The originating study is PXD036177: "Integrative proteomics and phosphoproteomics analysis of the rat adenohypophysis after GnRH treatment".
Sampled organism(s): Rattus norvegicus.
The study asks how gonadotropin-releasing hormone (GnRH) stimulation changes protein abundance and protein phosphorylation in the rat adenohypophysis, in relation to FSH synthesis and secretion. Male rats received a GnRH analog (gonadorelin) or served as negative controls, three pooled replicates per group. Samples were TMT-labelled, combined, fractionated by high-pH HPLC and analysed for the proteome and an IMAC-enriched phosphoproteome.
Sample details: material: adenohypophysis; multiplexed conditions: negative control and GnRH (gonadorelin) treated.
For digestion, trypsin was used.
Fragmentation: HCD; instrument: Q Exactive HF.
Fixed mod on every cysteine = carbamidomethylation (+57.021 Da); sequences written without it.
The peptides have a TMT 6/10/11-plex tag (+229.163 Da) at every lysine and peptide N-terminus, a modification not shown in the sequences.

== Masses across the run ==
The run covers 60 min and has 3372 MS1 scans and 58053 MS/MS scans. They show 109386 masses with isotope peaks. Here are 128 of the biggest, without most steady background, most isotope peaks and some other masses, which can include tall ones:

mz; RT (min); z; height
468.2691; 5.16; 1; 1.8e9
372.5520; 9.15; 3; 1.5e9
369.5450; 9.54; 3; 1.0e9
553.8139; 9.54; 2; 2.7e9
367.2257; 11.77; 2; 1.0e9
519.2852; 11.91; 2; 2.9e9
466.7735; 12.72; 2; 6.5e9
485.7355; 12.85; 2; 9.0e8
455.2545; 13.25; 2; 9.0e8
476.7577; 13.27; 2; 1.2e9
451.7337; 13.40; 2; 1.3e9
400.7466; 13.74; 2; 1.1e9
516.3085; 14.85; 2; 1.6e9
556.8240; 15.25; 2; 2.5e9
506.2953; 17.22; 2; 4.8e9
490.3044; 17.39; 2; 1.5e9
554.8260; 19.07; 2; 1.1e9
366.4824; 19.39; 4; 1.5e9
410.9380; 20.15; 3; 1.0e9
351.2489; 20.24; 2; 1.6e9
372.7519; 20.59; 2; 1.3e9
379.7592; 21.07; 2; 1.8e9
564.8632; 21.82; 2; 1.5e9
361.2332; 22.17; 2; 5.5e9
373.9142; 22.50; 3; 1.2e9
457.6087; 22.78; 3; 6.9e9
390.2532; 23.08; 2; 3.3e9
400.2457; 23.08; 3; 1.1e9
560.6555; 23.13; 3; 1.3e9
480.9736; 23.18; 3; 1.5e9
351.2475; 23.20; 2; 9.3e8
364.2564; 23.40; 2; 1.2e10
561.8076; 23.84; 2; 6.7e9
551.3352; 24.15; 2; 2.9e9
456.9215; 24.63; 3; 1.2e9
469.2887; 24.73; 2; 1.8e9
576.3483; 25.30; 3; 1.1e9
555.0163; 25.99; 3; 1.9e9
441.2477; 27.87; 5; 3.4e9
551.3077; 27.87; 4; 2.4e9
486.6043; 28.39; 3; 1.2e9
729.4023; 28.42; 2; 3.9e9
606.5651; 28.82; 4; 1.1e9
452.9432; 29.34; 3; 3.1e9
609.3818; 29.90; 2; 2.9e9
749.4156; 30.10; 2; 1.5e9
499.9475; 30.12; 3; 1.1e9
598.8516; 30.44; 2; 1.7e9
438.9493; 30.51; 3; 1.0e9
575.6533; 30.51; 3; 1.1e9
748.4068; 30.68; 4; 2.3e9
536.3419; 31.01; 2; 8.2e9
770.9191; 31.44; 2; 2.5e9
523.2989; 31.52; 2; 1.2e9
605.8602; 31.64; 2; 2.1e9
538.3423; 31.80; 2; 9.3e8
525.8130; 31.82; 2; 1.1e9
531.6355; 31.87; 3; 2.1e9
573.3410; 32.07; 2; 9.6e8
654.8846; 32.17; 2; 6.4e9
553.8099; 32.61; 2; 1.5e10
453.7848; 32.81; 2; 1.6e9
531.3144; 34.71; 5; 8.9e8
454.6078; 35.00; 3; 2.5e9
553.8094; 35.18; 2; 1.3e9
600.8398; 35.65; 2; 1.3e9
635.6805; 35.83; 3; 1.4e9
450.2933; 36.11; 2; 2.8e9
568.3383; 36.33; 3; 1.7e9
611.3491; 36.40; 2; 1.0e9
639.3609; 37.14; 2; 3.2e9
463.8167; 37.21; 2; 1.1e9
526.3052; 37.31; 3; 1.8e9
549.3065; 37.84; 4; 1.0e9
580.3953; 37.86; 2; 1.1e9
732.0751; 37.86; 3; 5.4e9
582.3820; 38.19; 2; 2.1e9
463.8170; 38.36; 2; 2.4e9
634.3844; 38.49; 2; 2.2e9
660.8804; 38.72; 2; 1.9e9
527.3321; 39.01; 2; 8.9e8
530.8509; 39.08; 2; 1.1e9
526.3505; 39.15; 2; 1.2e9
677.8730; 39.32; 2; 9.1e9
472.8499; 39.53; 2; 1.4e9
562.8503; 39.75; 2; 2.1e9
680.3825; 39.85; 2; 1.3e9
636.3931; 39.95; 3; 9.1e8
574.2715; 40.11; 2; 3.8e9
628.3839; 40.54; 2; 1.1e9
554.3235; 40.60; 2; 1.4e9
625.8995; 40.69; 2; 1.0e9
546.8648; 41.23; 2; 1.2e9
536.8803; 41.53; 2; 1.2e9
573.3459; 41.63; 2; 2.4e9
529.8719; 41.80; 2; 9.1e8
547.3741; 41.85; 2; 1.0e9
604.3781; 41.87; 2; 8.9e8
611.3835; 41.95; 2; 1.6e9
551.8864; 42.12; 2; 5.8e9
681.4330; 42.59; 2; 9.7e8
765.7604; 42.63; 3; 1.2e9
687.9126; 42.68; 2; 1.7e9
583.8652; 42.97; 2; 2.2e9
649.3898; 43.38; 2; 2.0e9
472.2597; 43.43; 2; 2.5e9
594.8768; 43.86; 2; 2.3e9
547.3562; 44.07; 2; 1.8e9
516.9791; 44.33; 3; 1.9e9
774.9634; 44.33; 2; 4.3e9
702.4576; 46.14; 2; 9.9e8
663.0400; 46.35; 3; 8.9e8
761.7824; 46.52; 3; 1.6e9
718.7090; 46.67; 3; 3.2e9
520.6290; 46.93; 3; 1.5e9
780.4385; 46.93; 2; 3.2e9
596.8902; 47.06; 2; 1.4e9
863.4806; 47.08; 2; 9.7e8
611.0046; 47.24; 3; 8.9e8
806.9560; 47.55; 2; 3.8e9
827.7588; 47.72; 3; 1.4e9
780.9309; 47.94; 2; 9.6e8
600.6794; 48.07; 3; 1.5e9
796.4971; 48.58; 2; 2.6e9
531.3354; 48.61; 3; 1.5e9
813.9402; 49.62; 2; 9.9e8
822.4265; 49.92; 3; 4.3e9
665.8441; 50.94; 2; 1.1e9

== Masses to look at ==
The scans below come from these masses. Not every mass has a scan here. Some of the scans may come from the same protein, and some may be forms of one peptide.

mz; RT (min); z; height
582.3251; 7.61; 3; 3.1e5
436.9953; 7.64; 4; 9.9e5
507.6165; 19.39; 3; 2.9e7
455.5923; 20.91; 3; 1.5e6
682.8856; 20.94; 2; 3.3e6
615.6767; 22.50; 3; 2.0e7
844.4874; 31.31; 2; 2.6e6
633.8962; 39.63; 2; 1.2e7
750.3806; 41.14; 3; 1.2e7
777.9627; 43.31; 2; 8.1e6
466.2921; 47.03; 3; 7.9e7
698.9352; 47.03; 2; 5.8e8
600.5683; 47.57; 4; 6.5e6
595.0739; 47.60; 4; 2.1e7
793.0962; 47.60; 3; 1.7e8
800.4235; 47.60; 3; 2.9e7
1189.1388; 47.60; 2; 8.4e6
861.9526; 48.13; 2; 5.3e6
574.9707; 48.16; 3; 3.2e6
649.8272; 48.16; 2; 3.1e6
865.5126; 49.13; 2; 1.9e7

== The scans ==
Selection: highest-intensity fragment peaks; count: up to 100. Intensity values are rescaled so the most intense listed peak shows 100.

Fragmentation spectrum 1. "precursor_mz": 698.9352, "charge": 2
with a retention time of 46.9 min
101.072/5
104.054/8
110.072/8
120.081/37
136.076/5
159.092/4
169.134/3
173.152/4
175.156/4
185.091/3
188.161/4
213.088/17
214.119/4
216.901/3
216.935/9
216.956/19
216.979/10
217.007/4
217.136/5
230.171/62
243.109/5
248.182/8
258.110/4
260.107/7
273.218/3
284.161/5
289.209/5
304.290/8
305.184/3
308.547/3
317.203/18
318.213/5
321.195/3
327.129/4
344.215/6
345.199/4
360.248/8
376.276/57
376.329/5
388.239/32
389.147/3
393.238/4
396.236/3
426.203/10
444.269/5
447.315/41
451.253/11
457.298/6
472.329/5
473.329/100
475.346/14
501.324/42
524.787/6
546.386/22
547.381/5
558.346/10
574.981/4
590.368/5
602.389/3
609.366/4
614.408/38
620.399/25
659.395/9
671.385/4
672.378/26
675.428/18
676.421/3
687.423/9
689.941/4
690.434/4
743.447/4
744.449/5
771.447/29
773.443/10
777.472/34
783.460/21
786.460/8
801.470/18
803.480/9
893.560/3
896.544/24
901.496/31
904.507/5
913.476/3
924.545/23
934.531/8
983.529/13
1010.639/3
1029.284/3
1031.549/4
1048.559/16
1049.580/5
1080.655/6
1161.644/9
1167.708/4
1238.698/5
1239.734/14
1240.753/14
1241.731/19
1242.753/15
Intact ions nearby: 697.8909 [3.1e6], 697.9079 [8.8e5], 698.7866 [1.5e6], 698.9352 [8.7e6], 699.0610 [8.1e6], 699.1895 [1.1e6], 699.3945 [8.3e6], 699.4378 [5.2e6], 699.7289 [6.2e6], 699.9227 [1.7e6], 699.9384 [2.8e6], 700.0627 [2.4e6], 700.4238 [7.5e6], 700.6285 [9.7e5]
Peak identities: y1 = 376.276, y2 = 473.329, y3 = 620.399, y4 = 783.460, y5 = 896.544, b1 = 317.203, b2 = 388.239, b3 = 501.324, b4 = 614.408, b5 = 777.472, b6 = 924.545, y3-H2O = 602.389, a1 = 289.209, a2 = 360.248, F immonium = 120.081, Y immonium = 136.076, intact tag = 230.171
Match: SAILYFPK
Certainty: 99%
From: Alpha-1-antiproteinase (Serpina1, P17475)

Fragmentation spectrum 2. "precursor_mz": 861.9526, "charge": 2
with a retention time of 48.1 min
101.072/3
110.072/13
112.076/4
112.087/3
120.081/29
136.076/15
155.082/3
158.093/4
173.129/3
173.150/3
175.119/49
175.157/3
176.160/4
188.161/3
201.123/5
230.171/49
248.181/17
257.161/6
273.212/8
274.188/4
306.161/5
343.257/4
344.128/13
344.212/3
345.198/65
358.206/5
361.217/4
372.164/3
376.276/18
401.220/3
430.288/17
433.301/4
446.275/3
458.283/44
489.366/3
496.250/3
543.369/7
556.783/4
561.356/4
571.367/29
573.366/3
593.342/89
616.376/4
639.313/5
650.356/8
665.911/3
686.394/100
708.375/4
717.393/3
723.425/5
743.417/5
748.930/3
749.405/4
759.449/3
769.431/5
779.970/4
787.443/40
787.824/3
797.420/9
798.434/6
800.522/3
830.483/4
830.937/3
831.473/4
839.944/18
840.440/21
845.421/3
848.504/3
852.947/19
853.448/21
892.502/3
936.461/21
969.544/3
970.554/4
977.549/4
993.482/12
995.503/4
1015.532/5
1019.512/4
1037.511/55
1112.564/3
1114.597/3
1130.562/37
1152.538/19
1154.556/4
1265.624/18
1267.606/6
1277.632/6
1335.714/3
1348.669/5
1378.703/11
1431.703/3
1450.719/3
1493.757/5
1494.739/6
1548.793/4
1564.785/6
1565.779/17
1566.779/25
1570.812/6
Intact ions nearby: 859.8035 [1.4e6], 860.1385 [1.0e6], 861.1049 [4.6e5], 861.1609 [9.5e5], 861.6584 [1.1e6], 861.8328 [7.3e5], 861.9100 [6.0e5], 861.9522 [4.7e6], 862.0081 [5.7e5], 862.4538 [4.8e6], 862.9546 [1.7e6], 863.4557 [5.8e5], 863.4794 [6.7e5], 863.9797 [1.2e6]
Peak identities: y1 = 175.119, y2 = 274.188, y4 = 446.275, y5 = 593.342, y6 = 708.375, y8 = 936.461, y9 = 1037.511, y10 = 1152.538, y11 = 1265.624, y12 = 1378.703, b1 = 345.198, b2 = 458.283, b3 = 571.367, b4 = 686.394, b5 = 787.443, b7 = 1015.532, b8 = 1130.562, b9 = 1277.632, b10 = 1348.669, b12 = 1548.793, y1-NH3 = 158.093, y2-NH3 = 257.161, y3-NH3 = 358.206, b5-H2O = 769.431, b11-H2O = 1431.703, a2 = 430.288, a3 = 543.369, a5 = 759.449, precursor-H2O²⁺ = 852.947, precursor-NH3²⁺ = 853.448, internal TV-CO = 173.129, internal TV = 201.123, internal PMD = 344.128, R-NH3 immonium = 112.087, F immonium = 120.081, intact tag = 230.171
Match: DIIDTPMDFATVR
Certainty: 99%
From: Pleckstrin homology domain interacting protein (Phip, F1M3B3)

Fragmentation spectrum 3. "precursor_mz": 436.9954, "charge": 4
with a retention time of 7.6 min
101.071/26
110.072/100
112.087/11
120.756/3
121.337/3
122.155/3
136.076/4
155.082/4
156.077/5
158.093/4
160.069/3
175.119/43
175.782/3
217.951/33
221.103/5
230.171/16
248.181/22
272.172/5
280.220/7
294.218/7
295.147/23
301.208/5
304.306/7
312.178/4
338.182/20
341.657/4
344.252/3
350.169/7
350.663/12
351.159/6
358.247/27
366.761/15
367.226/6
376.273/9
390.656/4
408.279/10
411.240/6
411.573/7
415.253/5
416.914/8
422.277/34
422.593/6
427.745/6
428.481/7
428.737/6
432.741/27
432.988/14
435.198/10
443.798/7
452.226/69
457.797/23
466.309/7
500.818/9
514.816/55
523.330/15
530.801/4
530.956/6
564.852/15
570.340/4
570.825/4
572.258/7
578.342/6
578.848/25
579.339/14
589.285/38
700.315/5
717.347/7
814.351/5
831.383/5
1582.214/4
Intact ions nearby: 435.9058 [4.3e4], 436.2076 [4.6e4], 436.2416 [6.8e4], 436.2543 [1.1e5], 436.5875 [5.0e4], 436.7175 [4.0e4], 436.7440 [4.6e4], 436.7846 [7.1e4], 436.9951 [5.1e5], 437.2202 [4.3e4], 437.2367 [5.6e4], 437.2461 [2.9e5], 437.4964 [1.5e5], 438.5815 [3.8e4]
Peak identities: y1 = 175.119, y2 = 338.182, y3 = 452.226, y4 = 589.285, y4²⁺ = 295.147, y5 = 717.347, y6 = 831.383, b1²⁺ = 294.218, b2²⁺ = 358.247, b3²⁺ = 422.277, b4²⁺ = 457.797, b5²⁺ = 514.816, b6²⁺ = 578.848, y1-NH3 = 158.093, y3-NH3 = 435.198, y4-NH3 = 572.258, y5-NH3 = 700.315, y5-NH3²⁺ = 350.663, precursor-NH3⁴⁺ = 432.741, Q immonium = 101.071, H immonium = 110.072, R-NH3 immonium = 112.087, Y immonium = 136.076, intact tag = 230.171, precursor-NH3⁴⁺ 13C = 432.988
Match: KQQANQHNYR
Certainty: 99%
From: Pleckstrin homology domain interacting protein (Phip, F1M3B3)

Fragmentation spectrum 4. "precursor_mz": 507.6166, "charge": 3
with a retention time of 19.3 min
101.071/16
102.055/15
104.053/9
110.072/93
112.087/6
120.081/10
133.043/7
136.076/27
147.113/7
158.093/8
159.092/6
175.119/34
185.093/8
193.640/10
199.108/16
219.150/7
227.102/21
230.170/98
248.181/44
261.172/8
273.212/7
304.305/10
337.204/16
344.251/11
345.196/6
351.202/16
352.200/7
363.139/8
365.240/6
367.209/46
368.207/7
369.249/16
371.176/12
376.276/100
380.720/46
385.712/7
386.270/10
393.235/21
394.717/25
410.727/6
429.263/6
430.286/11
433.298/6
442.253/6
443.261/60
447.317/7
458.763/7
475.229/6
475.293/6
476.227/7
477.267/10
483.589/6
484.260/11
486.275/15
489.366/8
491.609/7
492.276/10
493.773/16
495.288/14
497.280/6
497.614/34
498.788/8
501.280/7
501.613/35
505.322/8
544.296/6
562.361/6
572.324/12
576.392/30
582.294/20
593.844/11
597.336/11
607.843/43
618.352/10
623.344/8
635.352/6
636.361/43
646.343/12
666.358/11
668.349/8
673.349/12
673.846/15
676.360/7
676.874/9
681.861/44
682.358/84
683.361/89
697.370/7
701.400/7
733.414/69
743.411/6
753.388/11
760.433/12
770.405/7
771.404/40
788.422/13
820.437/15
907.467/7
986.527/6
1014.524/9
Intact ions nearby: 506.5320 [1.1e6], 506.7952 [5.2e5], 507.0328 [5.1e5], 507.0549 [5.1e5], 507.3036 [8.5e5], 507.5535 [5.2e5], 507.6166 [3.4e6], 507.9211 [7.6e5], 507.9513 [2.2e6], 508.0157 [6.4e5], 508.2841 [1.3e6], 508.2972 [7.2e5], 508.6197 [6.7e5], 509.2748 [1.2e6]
Peak identities: y1 = 376.276, y3 = 636.361, y4 = 733.414, y4²⁺ = 367.209, y5 = 820.437, y5²⁺ = 410.727, y6 = 907.467, b1 = 386.270, b1²⁺ = 193.640, b4 = 701.400, b4²⁺ = 351.202, b5 = 788.422, b5²⁺ = 394.717, b7 = 1014.524, y3-H2O = 618.352, b3-NH3 = 597.336, b5-H2O = 770.405, b5-NH3 = 771.404, b5-H2O²⁺ = 385.712, a5 = 760.433, a7 = 986.527, precursor-H2O³⁺ = 501.613, E immonium = 102.055, M immonium = 104.053, R-NH3 immonium = 112.087, intact tag = 230.170
Match: RPMSSPEMK
Certainty: 99%
From: Host cell factor C1 (Hcfc1, A0A8I6A285)

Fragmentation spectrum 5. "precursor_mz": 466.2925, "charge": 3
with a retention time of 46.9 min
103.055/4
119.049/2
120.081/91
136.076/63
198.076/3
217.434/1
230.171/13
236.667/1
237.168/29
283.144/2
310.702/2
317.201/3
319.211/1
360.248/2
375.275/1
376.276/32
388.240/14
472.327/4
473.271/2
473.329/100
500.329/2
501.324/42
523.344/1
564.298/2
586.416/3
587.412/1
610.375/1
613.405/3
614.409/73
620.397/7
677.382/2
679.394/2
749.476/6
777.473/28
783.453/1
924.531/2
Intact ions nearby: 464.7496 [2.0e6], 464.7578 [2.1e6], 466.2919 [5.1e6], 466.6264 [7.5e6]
Same neutral mass as scan 1, in a different charge state and at about the same time. The peaks in common include scan 1's b3, b4, b5, b6, y1, y2, y3 and y4.
Peak identities: y1 = 376.276, y2 = 473.329, y2²⁺ = 237.168, y3 = 620.397, y3²⁺ = 310.702, y4 = 783.453, b1 = 317.201, b2 = 388.240, b3 = 501.324, b4 = 614.409, b5 = 777.473, b6 = 924.531, a2 = 360.248, a4 = 586.416, a5 = 749.476, F immonium = 120.081, Y immonium = 136.076, intact tag = 230.171
Match: SAILYFPK
Certainty: 99%
From: Alpha-1-antiproteinase (Serpina1, P17475)

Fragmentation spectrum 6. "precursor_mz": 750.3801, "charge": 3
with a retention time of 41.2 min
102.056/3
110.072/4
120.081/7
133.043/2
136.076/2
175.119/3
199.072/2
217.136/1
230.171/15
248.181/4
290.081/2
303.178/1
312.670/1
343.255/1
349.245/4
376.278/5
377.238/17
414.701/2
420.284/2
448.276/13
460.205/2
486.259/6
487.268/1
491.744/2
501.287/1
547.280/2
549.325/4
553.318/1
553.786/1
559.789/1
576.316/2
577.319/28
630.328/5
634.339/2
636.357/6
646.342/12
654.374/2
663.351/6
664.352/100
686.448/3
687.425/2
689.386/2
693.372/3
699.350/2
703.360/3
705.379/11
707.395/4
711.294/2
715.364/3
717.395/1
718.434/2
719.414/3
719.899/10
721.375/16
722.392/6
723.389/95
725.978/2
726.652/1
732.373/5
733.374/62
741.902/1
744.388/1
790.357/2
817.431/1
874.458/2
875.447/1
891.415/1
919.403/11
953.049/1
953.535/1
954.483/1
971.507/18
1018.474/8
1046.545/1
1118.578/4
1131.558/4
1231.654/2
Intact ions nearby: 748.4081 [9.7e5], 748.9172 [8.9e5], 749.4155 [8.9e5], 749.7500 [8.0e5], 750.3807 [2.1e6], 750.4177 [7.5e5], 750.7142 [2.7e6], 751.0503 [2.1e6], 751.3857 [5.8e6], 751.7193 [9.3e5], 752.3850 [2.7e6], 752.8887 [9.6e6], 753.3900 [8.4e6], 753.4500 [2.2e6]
Peak identities: y1 = 175.119, y2 = 303.178, y4 = 553.318, y5 = 654.374, y6 = 817.431, y7 = 874.458, y8 = 971.507, y8²⁺ = 486.259, y9 = 1118.578, y9²⁺ = 559.789, y10 = 1231.654, b3 = 501.287, b4 = 630.328, b5 = 790.357, b6 = 919.403, b7 = 1018.474, b8 = 1131.558, y5-H2O = 636.357, y8-NH3 = 954.483, y12-H2O²⁺ = 721.375, a6 = 891.415, E immonium = 102.056, H immonium = 110.072, F immonium = 120.081, C(cam) immonium = 133.043, Y immonium = 136.076, intact tag = 230.171
Match: AEAECEVLFPGYTHLQR
Certainty: 99%
From: Argininosuccinate lyase (Asl, P20673)

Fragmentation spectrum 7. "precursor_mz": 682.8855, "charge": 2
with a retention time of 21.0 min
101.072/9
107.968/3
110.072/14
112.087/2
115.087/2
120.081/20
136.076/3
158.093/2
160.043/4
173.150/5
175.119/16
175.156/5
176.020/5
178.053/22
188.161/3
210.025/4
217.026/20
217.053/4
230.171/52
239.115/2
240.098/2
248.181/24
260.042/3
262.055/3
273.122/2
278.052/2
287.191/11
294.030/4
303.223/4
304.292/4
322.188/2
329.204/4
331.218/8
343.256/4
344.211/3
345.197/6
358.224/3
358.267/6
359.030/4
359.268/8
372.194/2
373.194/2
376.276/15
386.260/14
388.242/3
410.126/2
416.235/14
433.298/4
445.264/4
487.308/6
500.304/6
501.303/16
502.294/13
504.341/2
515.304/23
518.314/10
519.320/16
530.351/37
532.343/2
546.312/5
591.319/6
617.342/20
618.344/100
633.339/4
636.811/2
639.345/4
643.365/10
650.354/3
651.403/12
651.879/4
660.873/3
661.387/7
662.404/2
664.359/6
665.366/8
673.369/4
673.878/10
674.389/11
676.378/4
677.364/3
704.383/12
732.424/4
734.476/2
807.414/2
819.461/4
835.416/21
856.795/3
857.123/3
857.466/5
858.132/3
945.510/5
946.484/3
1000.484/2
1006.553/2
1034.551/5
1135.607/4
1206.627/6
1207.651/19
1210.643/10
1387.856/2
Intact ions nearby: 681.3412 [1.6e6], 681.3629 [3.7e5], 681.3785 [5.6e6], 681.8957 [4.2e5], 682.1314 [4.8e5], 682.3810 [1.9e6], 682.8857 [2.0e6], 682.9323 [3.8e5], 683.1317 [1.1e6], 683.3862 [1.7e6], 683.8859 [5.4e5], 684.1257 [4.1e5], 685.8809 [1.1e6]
Peak identities: y1 = 376.276, y2 = 433.298, y3 = 530.351, y4 = 661.387, y5 = 732.424, y6 = 819.461, y8 = 1034.551, b1 = 331.218, b2 = 445.264, b3 = 546.312, b4 = 633.339, b5 = 704.383, b6 = 835.416, y1-H2O = 358.267, a1 = 303.223, a3 = 518.314, precursor-H2O²⁺ = 673.878, intact tag = 230.171
Match: TNTSAMPGK
Certainty: 99%
From: Pleckstrin homology domain interacting protein (Phip, F1M3B3)

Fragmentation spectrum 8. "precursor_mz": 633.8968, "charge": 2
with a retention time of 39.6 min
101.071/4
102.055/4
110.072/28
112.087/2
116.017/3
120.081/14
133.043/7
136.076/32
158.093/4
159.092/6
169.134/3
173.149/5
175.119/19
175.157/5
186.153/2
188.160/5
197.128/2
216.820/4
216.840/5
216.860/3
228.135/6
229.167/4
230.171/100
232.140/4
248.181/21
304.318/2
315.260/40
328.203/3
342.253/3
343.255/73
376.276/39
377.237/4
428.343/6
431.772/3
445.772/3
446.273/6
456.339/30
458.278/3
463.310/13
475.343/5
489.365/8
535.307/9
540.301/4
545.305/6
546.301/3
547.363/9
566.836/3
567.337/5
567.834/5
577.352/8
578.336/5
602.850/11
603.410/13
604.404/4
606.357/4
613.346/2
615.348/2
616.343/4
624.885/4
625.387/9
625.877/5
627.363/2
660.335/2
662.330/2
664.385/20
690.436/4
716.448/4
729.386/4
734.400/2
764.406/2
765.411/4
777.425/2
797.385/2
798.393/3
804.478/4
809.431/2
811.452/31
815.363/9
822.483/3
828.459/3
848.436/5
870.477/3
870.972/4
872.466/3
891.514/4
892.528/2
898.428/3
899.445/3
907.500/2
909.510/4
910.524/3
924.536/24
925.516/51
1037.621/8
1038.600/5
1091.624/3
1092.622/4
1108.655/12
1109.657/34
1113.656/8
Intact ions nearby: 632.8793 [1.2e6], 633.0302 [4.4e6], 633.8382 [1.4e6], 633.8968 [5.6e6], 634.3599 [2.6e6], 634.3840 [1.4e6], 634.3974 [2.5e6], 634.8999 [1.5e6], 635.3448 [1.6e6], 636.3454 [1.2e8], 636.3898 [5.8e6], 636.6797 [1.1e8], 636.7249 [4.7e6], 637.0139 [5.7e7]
Peak identities: y1 = 376.276, y2 = 463.310, y3 = 577.352, y4 = 664.385, y5 = 811.452, y6 = 924.536, b1 = 343.255, b2 = 456.339, b3 = 603.410, b4 = 690.436, b5 = 804.478, b6 = 891.514, a1 = 315.260, a2 = 428.343, precursor-H2O²⁺ = 624.885, precursor-NH3²⁺ = 625.387, F immonium = 120.081, intact tag = 230.171
Match: LIFSNSK
Certainty: 99%
From: Pleckstrin homology domain interacting protein (Phip, F1M3B3)
Apparently also in the isolation window: IPVGPETLGR, 2+, precursor 634.38. Ions: y1 = 175.119, y2 = 232.140, y4 = 446.273, y7 = 729.386, y8 = 828.459, y9 = 925.516

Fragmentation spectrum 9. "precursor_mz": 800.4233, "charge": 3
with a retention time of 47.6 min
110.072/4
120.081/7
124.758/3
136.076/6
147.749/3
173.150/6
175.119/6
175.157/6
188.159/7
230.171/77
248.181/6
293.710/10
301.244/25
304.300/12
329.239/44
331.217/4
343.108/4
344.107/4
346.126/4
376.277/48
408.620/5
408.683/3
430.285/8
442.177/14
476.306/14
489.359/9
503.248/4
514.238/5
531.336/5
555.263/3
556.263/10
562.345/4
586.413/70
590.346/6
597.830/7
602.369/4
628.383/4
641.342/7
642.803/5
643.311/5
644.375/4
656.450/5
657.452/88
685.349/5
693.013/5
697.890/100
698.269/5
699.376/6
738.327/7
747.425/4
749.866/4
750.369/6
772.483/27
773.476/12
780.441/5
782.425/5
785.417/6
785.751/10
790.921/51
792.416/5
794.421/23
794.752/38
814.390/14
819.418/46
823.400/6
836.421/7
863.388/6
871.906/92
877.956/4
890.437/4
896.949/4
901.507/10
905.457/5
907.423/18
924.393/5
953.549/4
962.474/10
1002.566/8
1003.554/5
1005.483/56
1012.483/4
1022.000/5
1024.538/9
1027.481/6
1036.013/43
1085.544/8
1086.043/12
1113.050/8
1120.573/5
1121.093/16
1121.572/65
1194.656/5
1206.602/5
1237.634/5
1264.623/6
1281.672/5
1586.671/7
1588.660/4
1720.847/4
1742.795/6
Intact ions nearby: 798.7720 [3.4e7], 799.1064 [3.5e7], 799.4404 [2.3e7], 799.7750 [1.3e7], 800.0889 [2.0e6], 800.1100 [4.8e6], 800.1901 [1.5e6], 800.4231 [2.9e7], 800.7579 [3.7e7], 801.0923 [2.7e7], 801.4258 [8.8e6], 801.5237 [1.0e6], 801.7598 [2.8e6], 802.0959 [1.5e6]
Peak identities: y1 = 376.277, y2 = 489.359, y3 = 586.413, y3²⁺ = 293.710, y4 = 657.452, y5 = 772.483, y7 = 1024.538, y9 = 1194.656, y9²⁺ = 597.830, y10 = 1281.672, y10²⁺ = 641.342, y11²⁺ = 697.890, y13²⁺ = 790.921, y15²⁺ = 905.457, y16²⁺ = 962.474, y17²⁺ = 1036.013, b1 = 329.239, b2 = 476.306, b3 = 590.346, b5 = 819.418, b7 = 1005.483, b14 = 1742.795, y15-NH3²⁺ = 896.949, a1 = 301.244, precursor-H2O³⁺ = 794.421, precursor-NH3³⁺ = 794.752, F immonium = 120.081, intact tag = 230.171
Match: VFNNDADLSGITEDAPLK + a sodium ion in place of a proton (+21.982 Da) (site open)
Certainty: 90%
From: Alpha-1-antiproteinase (Serpina1, P17475)

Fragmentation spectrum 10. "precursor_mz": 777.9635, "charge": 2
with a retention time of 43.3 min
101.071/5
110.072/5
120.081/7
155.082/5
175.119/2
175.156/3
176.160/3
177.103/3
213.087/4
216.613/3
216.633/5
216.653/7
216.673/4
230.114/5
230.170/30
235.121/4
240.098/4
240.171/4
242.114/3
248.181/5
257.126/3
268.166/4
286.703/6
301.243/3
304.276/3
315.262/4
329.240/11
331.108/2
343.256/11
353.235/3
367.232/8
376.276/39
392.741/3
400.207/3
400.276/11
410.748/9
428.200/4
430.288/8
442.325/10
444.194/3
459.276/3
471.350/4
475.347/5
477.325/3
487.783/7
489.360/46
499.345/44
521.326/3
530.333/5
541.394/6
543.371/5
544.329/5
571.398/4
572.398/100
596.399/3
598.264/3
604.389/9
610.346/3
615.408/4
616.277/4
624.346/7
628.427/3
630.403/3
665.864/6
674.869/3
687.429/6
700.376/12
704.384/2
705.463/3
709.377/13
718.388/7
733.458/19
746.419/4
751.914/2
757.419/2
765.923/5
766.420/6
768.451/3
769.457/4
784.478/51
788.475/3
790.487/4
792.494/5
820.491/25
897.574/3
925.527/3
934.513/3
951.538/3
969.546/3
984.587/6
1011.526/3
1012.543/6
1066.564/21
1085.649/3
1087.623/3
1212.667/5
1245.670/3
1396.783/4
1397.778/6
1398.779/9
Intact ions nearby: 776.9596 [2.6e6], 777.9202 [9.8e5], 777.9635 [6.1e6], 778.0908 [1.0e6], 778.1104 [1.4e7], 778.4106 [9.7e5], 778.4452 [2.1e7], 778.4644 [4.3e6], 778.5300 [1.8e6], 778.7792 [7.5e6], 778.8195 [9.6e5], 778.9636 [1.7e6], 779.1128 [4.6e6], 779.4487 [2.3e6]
Peak identities: y1 = 376.276, y2 = 489.360, y3 = 604.389, y6 = 925.527, y9 = 1212.667, b1 = 343.256, b2 = 430.288, b3 = 543.371, b4 = 630.403, b5 = 687.429, b6 = 788.475, b7 = 951.538, b8 = 1066.564, y2-H2O = 471.350, a1 = 315.262, precursor-NH3²⁺ = 769.457, intact tag = 230.170
Match: LSISGTYN[Deamidated]LK
Certainty: 99%
From: Alpha-1-antiproteinase (Serpina1, P17475)

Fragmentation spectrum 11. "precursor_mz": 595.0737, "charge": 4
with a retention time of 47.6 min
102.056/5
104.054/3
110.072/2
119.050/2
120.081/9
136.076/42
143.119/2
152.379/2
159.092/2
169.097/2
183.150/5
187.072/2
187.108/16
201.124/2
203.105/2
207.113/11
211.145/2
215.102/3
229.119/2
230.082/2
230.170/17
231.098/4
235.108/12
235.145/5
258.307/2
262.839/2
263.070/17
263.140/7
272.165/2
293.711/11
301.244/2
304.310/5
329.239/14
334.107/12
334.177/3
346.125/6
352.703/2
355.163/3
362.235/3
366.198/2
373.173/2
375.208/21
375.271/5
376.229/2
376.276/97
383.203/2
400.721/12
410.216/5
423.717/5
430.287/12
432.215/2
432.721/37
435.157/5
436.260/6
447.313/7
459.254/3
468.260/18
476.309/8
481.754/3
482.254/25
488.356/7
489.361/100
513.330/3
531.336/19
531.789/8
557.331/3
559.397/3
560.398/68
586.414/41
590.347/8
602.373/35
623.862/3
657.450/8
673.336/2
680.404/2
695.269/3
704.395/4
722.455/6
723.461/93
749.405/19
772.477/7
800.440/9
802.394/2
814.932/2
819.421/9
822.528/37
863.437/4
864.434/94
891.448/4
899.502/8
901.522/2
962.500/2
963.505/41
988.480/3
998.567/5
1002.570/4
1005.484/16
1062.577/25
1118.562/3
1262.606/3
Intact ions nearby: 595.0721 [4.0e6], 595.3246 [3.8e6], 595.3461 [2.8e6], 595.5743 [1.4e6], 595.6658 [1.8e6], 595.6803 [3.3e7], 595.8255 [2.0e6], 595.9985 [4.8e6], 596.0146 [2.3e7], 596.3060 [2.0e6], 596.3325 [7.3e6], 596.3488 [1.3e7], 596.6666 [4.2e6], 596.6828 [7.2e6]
Relative to scan 9, the neutral mass is about 21.98 Da lighter. The peaks in common include scan 9's b5, b7, y1, y2, y3, y3²⁺, y4 and y5. Shifted by that mass: that scan's y7 to 1002.570.
Peak identities: y1 = 376.276, y2 = 489.361, y3 = 586.414, y3²⁺ = 293.711, y4 = 657.450, y5 = 772.477, y6 = 901.522, y7 = 1002.570, b1 = 329.239, b2 = 476.309, b3 = 590.347, b4 = 704.395, b5 = 819.421, b7 = 1005.484, b8 = 1118.562, b5-NH3 = 802.394, a1 = 301.244, internal TED = 346.125, internal DLSG = 373.173, E immonium = 102.056, F immonium = 120.081, intact tag = 230.170
Match: VFNNDADLSGITEDAPLK
Certainty: 99%
From: Alpha-1-antiproteinase (Serpina1, P17475)
Apparently also in the isolation window: TVTAM[Oxidation]DVVYALK, 3+, precursor 595.68. Ions: b2 = 430.287, b3 = 531.336, y3 = 560.398, b4 = 602.373, y4 = 723.461, b5 = 749.405, y5 = 822.528, b6 = 864.434, b7 = 963.505, b8 = 1062.577

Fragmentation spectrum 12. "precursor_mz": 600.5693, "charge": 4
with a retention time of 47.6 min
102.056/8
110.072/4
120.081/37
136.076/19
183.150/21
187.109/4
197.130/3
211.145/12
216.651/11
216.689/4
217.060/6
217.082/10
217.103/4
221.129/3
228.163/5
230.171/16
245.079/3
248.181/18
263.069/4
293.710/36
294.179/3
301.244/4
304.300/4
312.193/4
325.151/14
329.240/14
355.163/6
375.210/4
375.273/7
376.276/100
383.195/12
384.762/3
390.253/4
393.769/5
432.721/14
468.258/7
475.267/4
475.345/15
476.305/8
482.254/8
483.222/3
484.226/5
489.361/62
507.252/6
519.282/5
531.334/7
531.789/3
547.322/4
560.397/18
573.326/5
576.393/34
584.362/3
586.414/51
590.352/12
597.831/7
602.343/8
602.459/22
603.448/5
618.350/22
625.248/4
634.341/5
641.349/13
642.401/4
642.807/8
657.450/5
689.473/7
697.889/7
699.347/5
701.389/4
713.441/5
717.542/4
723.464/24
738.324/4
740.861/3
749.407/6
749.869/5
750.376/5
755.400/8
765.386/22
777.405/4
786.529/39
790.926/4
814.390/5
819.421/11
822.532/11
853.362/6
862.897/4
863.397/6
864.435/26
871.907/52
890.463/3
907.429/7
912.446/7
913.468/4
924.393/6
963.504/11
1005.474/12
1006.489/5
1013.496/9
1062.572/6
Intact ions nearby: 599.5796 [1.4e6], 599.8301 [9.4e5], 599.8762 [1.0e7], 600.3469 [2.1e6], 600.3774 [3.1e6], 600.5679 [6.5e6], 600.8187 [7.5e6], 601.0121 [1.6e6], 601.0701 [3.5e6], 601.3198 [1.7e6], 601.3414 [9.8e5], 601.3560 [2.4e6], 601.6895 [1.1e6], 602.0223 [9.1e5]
Same neutral mass as scan 9, in a different charge state and at about the same time. Recurring here: scan 9's y2, y3, y3²⁺, y4, y9²⁺, y10²⁺, y11²⁺ and y13²⁺.
Peak identities: y1 = 376.276, y2 = 489.361, y3 = 586.414, y3²⁺ = 293.710, y4 = 657.450, y9²⁺ = 597.831, y10²⁺ = 641.349, y11²⁺ = 697.889, y12²⁺ = 755.400, y13²⁺ = 790.926, b1 = 329.240, b2 = 476.305, b3 = 590.352, b5 = 819.421, b6 = 890.463, b7 = 1005.474, b3-NH3 = 573.326, a1 = 301.244, F immonium = 120.081, intact tag = 230.171
Match: VFNNDADLSGITEDAPLK, carrying a sodium ion in place of a proton (+21.982 Da) at an undetermined site
Certainty: 90%
From: Alpha-1-antiproteinase (Serpina1, P17475)

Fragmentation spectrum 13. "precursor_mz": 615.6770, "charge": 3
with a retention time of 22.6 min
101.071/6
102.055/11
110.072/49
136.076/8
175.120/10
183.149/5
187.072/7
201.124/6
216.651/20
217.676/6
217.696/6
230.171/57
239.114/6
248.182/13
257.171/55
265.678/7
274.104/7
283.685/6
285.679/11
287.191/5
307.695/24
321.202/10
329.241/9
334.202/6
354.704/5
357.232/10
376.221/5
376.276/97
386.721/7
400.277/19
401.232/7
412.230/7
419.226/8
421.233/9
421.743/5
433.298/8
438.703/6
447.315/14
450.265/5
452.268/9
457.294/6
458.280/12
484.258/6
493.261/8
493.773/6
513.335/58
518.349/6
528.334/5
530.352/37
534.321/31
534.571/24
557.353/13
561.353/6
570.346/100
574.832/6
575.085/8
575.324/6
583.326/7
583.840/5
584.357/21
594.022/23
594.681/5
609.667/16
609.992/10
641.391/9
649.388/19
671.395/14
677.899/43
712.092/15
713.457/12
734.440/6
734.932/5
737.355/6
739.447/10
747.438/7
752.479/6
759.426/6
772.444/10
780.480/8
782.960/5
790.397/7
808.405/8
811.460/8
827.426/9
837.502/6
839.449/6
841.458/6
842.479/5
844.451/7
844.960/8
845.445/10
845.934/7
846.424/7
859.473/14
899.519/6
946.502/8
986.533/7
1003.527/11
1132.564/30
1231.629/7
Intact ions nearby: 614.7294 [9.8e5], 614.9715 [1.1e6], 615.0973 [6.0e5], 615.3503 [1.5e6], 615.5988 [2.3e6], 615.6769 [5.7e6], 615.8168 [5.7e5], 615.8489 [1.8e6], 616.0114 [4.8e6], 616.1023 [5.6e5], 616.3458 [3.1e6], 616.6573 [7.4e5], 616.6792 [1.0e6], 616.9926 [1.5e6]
Peak identities: y1 = 376.276, y2 = 513.335, y2²⁺ = 257.171, y3²⁺ = 307.695, y4 = 713.457, y4²⁺ = 357.232, y5 = 842.479, y5²⁺ = 421.743, y6 = 899.519, y6²⁺ = 450.265, y7 = 986.533, y7²⁺ = 493.773, b1 = 329.241, b2 = 458.280, b3 = 557.353, b4 = 671.395, b5 = 772.444, b6 = 859.473, b7 = 946.502, b8 = 1003.527, b9 = 1132.564, b10 = 1231.629, b6-H2O = 841.458, precursor-H2O³⁺ = 609.667, precursor-NH3³⁺ = 609.992, internal SGE = 274.104, E immonium = 102.055, H immonium = 110.072, intact tag = 230.171
Match: VEVNTSSGEVTHK
Certainty: 99%
From: Pleckstrin homology domain interacting protein (Phip, F1M3B3)

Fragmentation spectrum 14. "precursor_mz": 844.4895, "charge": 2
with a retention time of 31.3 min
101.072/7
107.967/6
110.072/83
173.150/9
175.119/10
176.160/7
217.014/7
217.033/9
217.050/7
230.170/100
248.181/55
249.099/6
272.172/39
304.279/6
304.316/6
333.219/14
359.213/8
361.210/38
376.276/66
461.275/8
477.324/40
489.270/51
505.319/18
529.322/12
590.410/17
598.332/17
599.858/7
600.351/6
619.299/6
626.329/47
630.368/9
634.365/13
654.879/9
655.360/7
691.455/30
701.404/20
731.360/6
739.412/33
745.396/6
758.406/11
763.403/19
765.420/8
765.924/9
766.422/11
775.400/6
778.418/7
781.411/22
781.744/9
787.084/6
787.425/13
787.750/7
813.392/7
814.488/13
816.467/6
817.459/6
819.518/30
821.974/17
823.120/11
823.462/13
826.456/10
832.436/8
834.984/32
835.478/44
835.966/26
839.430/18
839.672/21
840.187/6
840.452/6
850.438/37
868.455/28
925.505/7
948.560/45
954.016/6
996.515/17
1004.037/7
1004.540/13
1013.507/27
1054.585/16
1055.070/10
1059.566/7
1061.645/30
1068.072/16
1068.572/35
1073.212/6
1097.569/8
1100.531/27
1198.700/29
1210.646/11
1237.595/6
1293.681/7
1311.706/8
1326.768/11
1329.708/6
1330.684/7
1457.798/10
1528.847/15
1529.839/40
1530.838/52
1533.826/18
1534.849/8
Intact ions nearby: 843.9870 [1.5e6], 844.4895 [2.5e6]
Peak identities: y1 = 376.276, y2 = 477.324, y3 = 590.410, y4 = 691.455, y5 = 819.518, y6 = 948.560, y7 = 1061.645, y8 = 1198.700, y8²⁺ = 599.858, y9 = 1326.768, b1 = 361.210, b2 = 489.270, b3 = 626.329, b4 = 739.412, b5 = 868.455, b6 = 996.515, b7 = 1097.569, b8 = 1210.646, b9 = 1311.706, y9-H2O²⁺ = 654.879, b5-H2O = 850.438, b9-H2O = 1293.681, a1 = 333.219, a2 = 461.275, a3 = 598.332, precursor-H2O²⁺ = 834.984, precursor-NH3²⁺ = 835.478, Q immonium = 101.072, H immonium = 110.072, intact tag = 230.170
Match: MQHLEQTLTK with an M+1 precursor
Certainty: 99%
From: Alpha-1-antiproteinase (Serpina1, P17475)

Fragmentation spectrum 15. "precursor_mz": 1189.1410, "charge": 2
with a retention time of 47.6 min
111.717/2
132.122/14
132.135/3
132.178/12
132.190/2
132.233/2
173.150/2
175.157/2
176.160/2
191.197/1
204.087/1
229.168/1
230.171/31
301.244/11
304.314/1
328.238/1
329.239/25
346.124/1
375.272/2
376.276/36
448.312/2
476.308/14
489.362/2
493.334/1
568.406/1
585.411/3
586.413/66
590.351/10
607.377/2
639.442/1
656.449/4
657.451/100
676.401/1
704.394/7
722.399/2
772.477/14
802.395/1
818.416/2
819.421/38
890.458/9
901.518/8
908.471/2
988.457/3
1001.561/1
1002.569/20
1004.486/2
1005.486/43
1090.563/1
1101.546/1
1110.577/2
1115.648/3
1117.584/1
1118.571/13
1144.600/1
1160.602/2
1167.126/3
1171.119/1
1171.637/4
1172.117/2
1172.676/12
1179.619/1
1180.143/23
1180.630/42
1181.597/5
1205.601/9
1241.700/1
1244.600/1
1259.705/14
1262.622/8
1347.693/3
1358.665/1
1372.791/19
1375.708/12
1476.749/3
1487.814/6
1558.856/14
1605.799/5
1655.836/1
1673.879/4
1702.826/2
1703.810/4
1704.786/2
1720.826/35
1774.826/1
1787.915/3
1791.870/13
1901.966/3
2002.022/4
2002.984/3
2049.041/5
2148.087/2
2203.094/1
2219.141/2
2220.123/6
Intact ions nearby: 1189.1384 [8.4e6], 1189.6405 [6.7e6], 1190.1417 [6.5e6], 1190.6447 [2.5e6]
The same neutral mass as scan 11, in a different charge state and at about the same time. Recurring here: that scan's b8, y1, y2, y3, y4, y5, y6 and y7.
Peak identities: y1 = 376.276, y2 = 489.362, y3 = 586.413, y4 = 657.451, y5 = 772.477, y6 = 901.518, y7 = 1002.569, y8 = 1115.648, y9 = 1172.676, y10 = 1259.705, y11 = 1372.791, y12 = 1487.814, y13 = 1558.856, y14 = 1673.879, y15 = 1787.915, y16 = 1901.966, y17 = 2049.041, b1 = 329.239, b2 = 476.308, b3 = 590.351, b4 = 704.394, b5 = 819.421, b6 = 890.458, b7 = 1005.486, b8 = 1118.571, b9 = 1205.601, b10 = 1262.622, b11 = 1375.708, b12 = 1476.749, b13 = 1605.799, b14 = 1720.826, b15 = 1791.870, y3-H2O = 568.406, y4-H2O = 639.442, y10-H2O = 1241.700, b5-NH3 = 802.395, b7-NH3 = 988.457, b8-NH3 = 1101.546, b14-H2O = 1702.826, b14-NH3 = 1703.810, b15-NH3 = 1774.826, a1 = 301.244, a2 = 448.312, a4 = 676.401, precursor-H2O²⁺ = 1180.143, precursor-NH3²⁺ = 1180.630, internal TED = 346.124, intact tag = 230.171
Match: VFNNDADLSGITEDAPLK
Certainty: 99%
From: Alpha-1-antiproteinase (Serpina1, P17475)

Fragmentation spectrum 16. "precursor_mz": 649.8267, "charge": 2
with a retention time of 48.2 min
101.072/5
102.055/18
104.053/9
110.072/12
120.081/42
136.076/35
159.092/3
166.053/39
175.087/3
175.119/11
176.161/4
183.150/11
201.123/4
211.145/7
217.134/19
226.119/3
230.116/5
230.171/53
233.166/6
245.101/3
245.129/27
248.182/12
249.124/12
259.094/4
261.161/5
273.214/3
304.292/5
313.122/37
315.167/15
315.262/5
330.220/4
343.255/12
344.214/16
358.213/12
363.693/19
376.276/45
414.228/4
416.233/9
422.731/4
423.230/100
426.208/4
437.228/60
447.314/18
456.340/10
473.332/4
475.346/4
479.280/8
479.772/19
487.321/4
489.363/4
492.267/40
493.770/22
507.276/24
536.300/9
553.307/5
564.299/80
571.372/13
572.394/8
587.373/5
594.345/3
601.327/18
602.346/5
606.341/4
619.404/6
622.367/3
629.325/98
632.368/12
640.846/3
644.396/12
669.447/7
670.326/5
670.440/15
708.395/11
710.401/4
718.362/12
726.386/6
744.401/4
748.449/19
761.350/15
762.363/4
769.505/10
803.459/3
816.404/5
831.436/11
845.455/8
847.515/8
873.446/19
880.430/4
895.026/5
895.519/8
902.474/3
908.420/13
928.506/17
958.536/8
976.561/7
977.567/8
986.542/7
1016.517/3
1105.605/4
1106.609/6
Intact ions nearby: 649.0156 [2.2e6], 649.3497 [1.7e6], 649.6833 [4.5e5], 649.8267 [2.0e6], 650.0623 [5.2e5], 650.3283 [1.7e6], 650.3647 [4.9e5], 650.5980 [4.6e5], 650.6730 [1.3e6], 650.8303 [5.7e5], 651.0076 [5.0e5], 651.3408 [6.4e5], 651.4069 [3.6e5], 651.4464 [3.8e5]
Peak identities: y1 = 166.053, y2 = 313.122, y3 = 426.208, y5 = 670.326, b2 = 492.267, b3 = 629.325, b4²⁺ = 363.693, b5 = 873.446, b5²⁺ = 437.228, b6²⁺ = 493.770, y1-CH4SO = 102.055, y2-CH4SO = 249.124, a3 = 601.327, a5 = 845.455, internal PFI = 358.213, M immonium = 104.053, H immonium = 110.072, F immonium = 120.081, intact tag = 230.171
Match: FDHPFIFM[Oxidation]
Certainty: 99%
From: Alpha-1-antiproteinase (Serpina1, P17475)

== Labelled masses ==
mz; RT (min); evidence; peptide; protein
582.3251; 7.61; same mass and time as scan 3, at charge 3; KQQANQHNYR; Phip
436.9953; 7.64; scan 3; KQQANQHNYR; Phip
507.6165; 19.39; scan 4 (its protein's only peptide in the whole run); RPMSSPEMK; Hcfc1 (rests on one peptide)
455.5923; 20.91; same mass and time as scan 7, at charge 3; TNTSAMPGK; Phip
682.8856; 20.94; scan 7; TNTSAMPGK; Phip
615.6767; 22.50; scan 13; VEVNTSSGEVTHK; Phip
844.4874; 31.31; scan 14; MQHLEQTLTK with an M+1 precursor; Serpina1
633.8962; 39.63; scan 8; LIFSNSK; Phip
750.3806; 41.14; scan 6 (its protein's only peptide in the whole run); AEAECEVLFPGYTHLQR; Asl (rests on one peptide)
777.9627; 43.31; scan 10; LSISGTYN[Deamidated]LK; Serpina1
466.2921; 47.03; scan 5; SAILYFPK; Serpina1
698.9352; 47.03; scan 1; SAILYFPK; Serpina1
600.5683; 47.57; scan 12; VFNNDADLSGITEDAPLK + a sodium ion in place of a proton (+21.982 Da) (site open); Serpina1
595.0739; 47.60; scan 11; VFNNDADLSGITEDAPLK; Serpina1
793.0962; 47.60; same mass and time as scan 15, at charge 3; VFNNDADLSGITEDAPLK; Serpina1
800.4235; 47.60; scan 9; VFNNDADLSGITEDAPLK and a sodium ion in place of a proton (+21.982 Da), position not fixed by the fragments; Serpina1
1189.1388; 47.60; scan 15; VFNNDADLSGITEDAPLK; Serpina1
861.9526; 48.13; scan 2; DIIDTPMDFATVR; Phip
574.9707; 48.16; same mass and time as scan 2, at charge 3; DIIDTPMDFATVR; Phip
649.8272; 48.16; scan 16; FDHPFIFM[Oxidation]; Serpina1
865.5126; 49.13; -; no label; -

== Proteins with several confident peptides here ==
- Scans 1, 5, 9, 10, 11, 12, 14, 15 and 16: 5 peptides of Alpha-1-antiproteinase (Serpina1, P17475). These scans cover residues 278-287, 301-318, 329-346 and 384-391 of its 411 residues.
- Scans 2, 3, 7, 8 and 13: 5 peptides of Pleckstrin homology domain interacting protein (Phip, F1M3B3). These scans cover residues 788-797, 1363-1375, 1395-1401, 1542-1550 and 1653-1665 of its 1830 residues.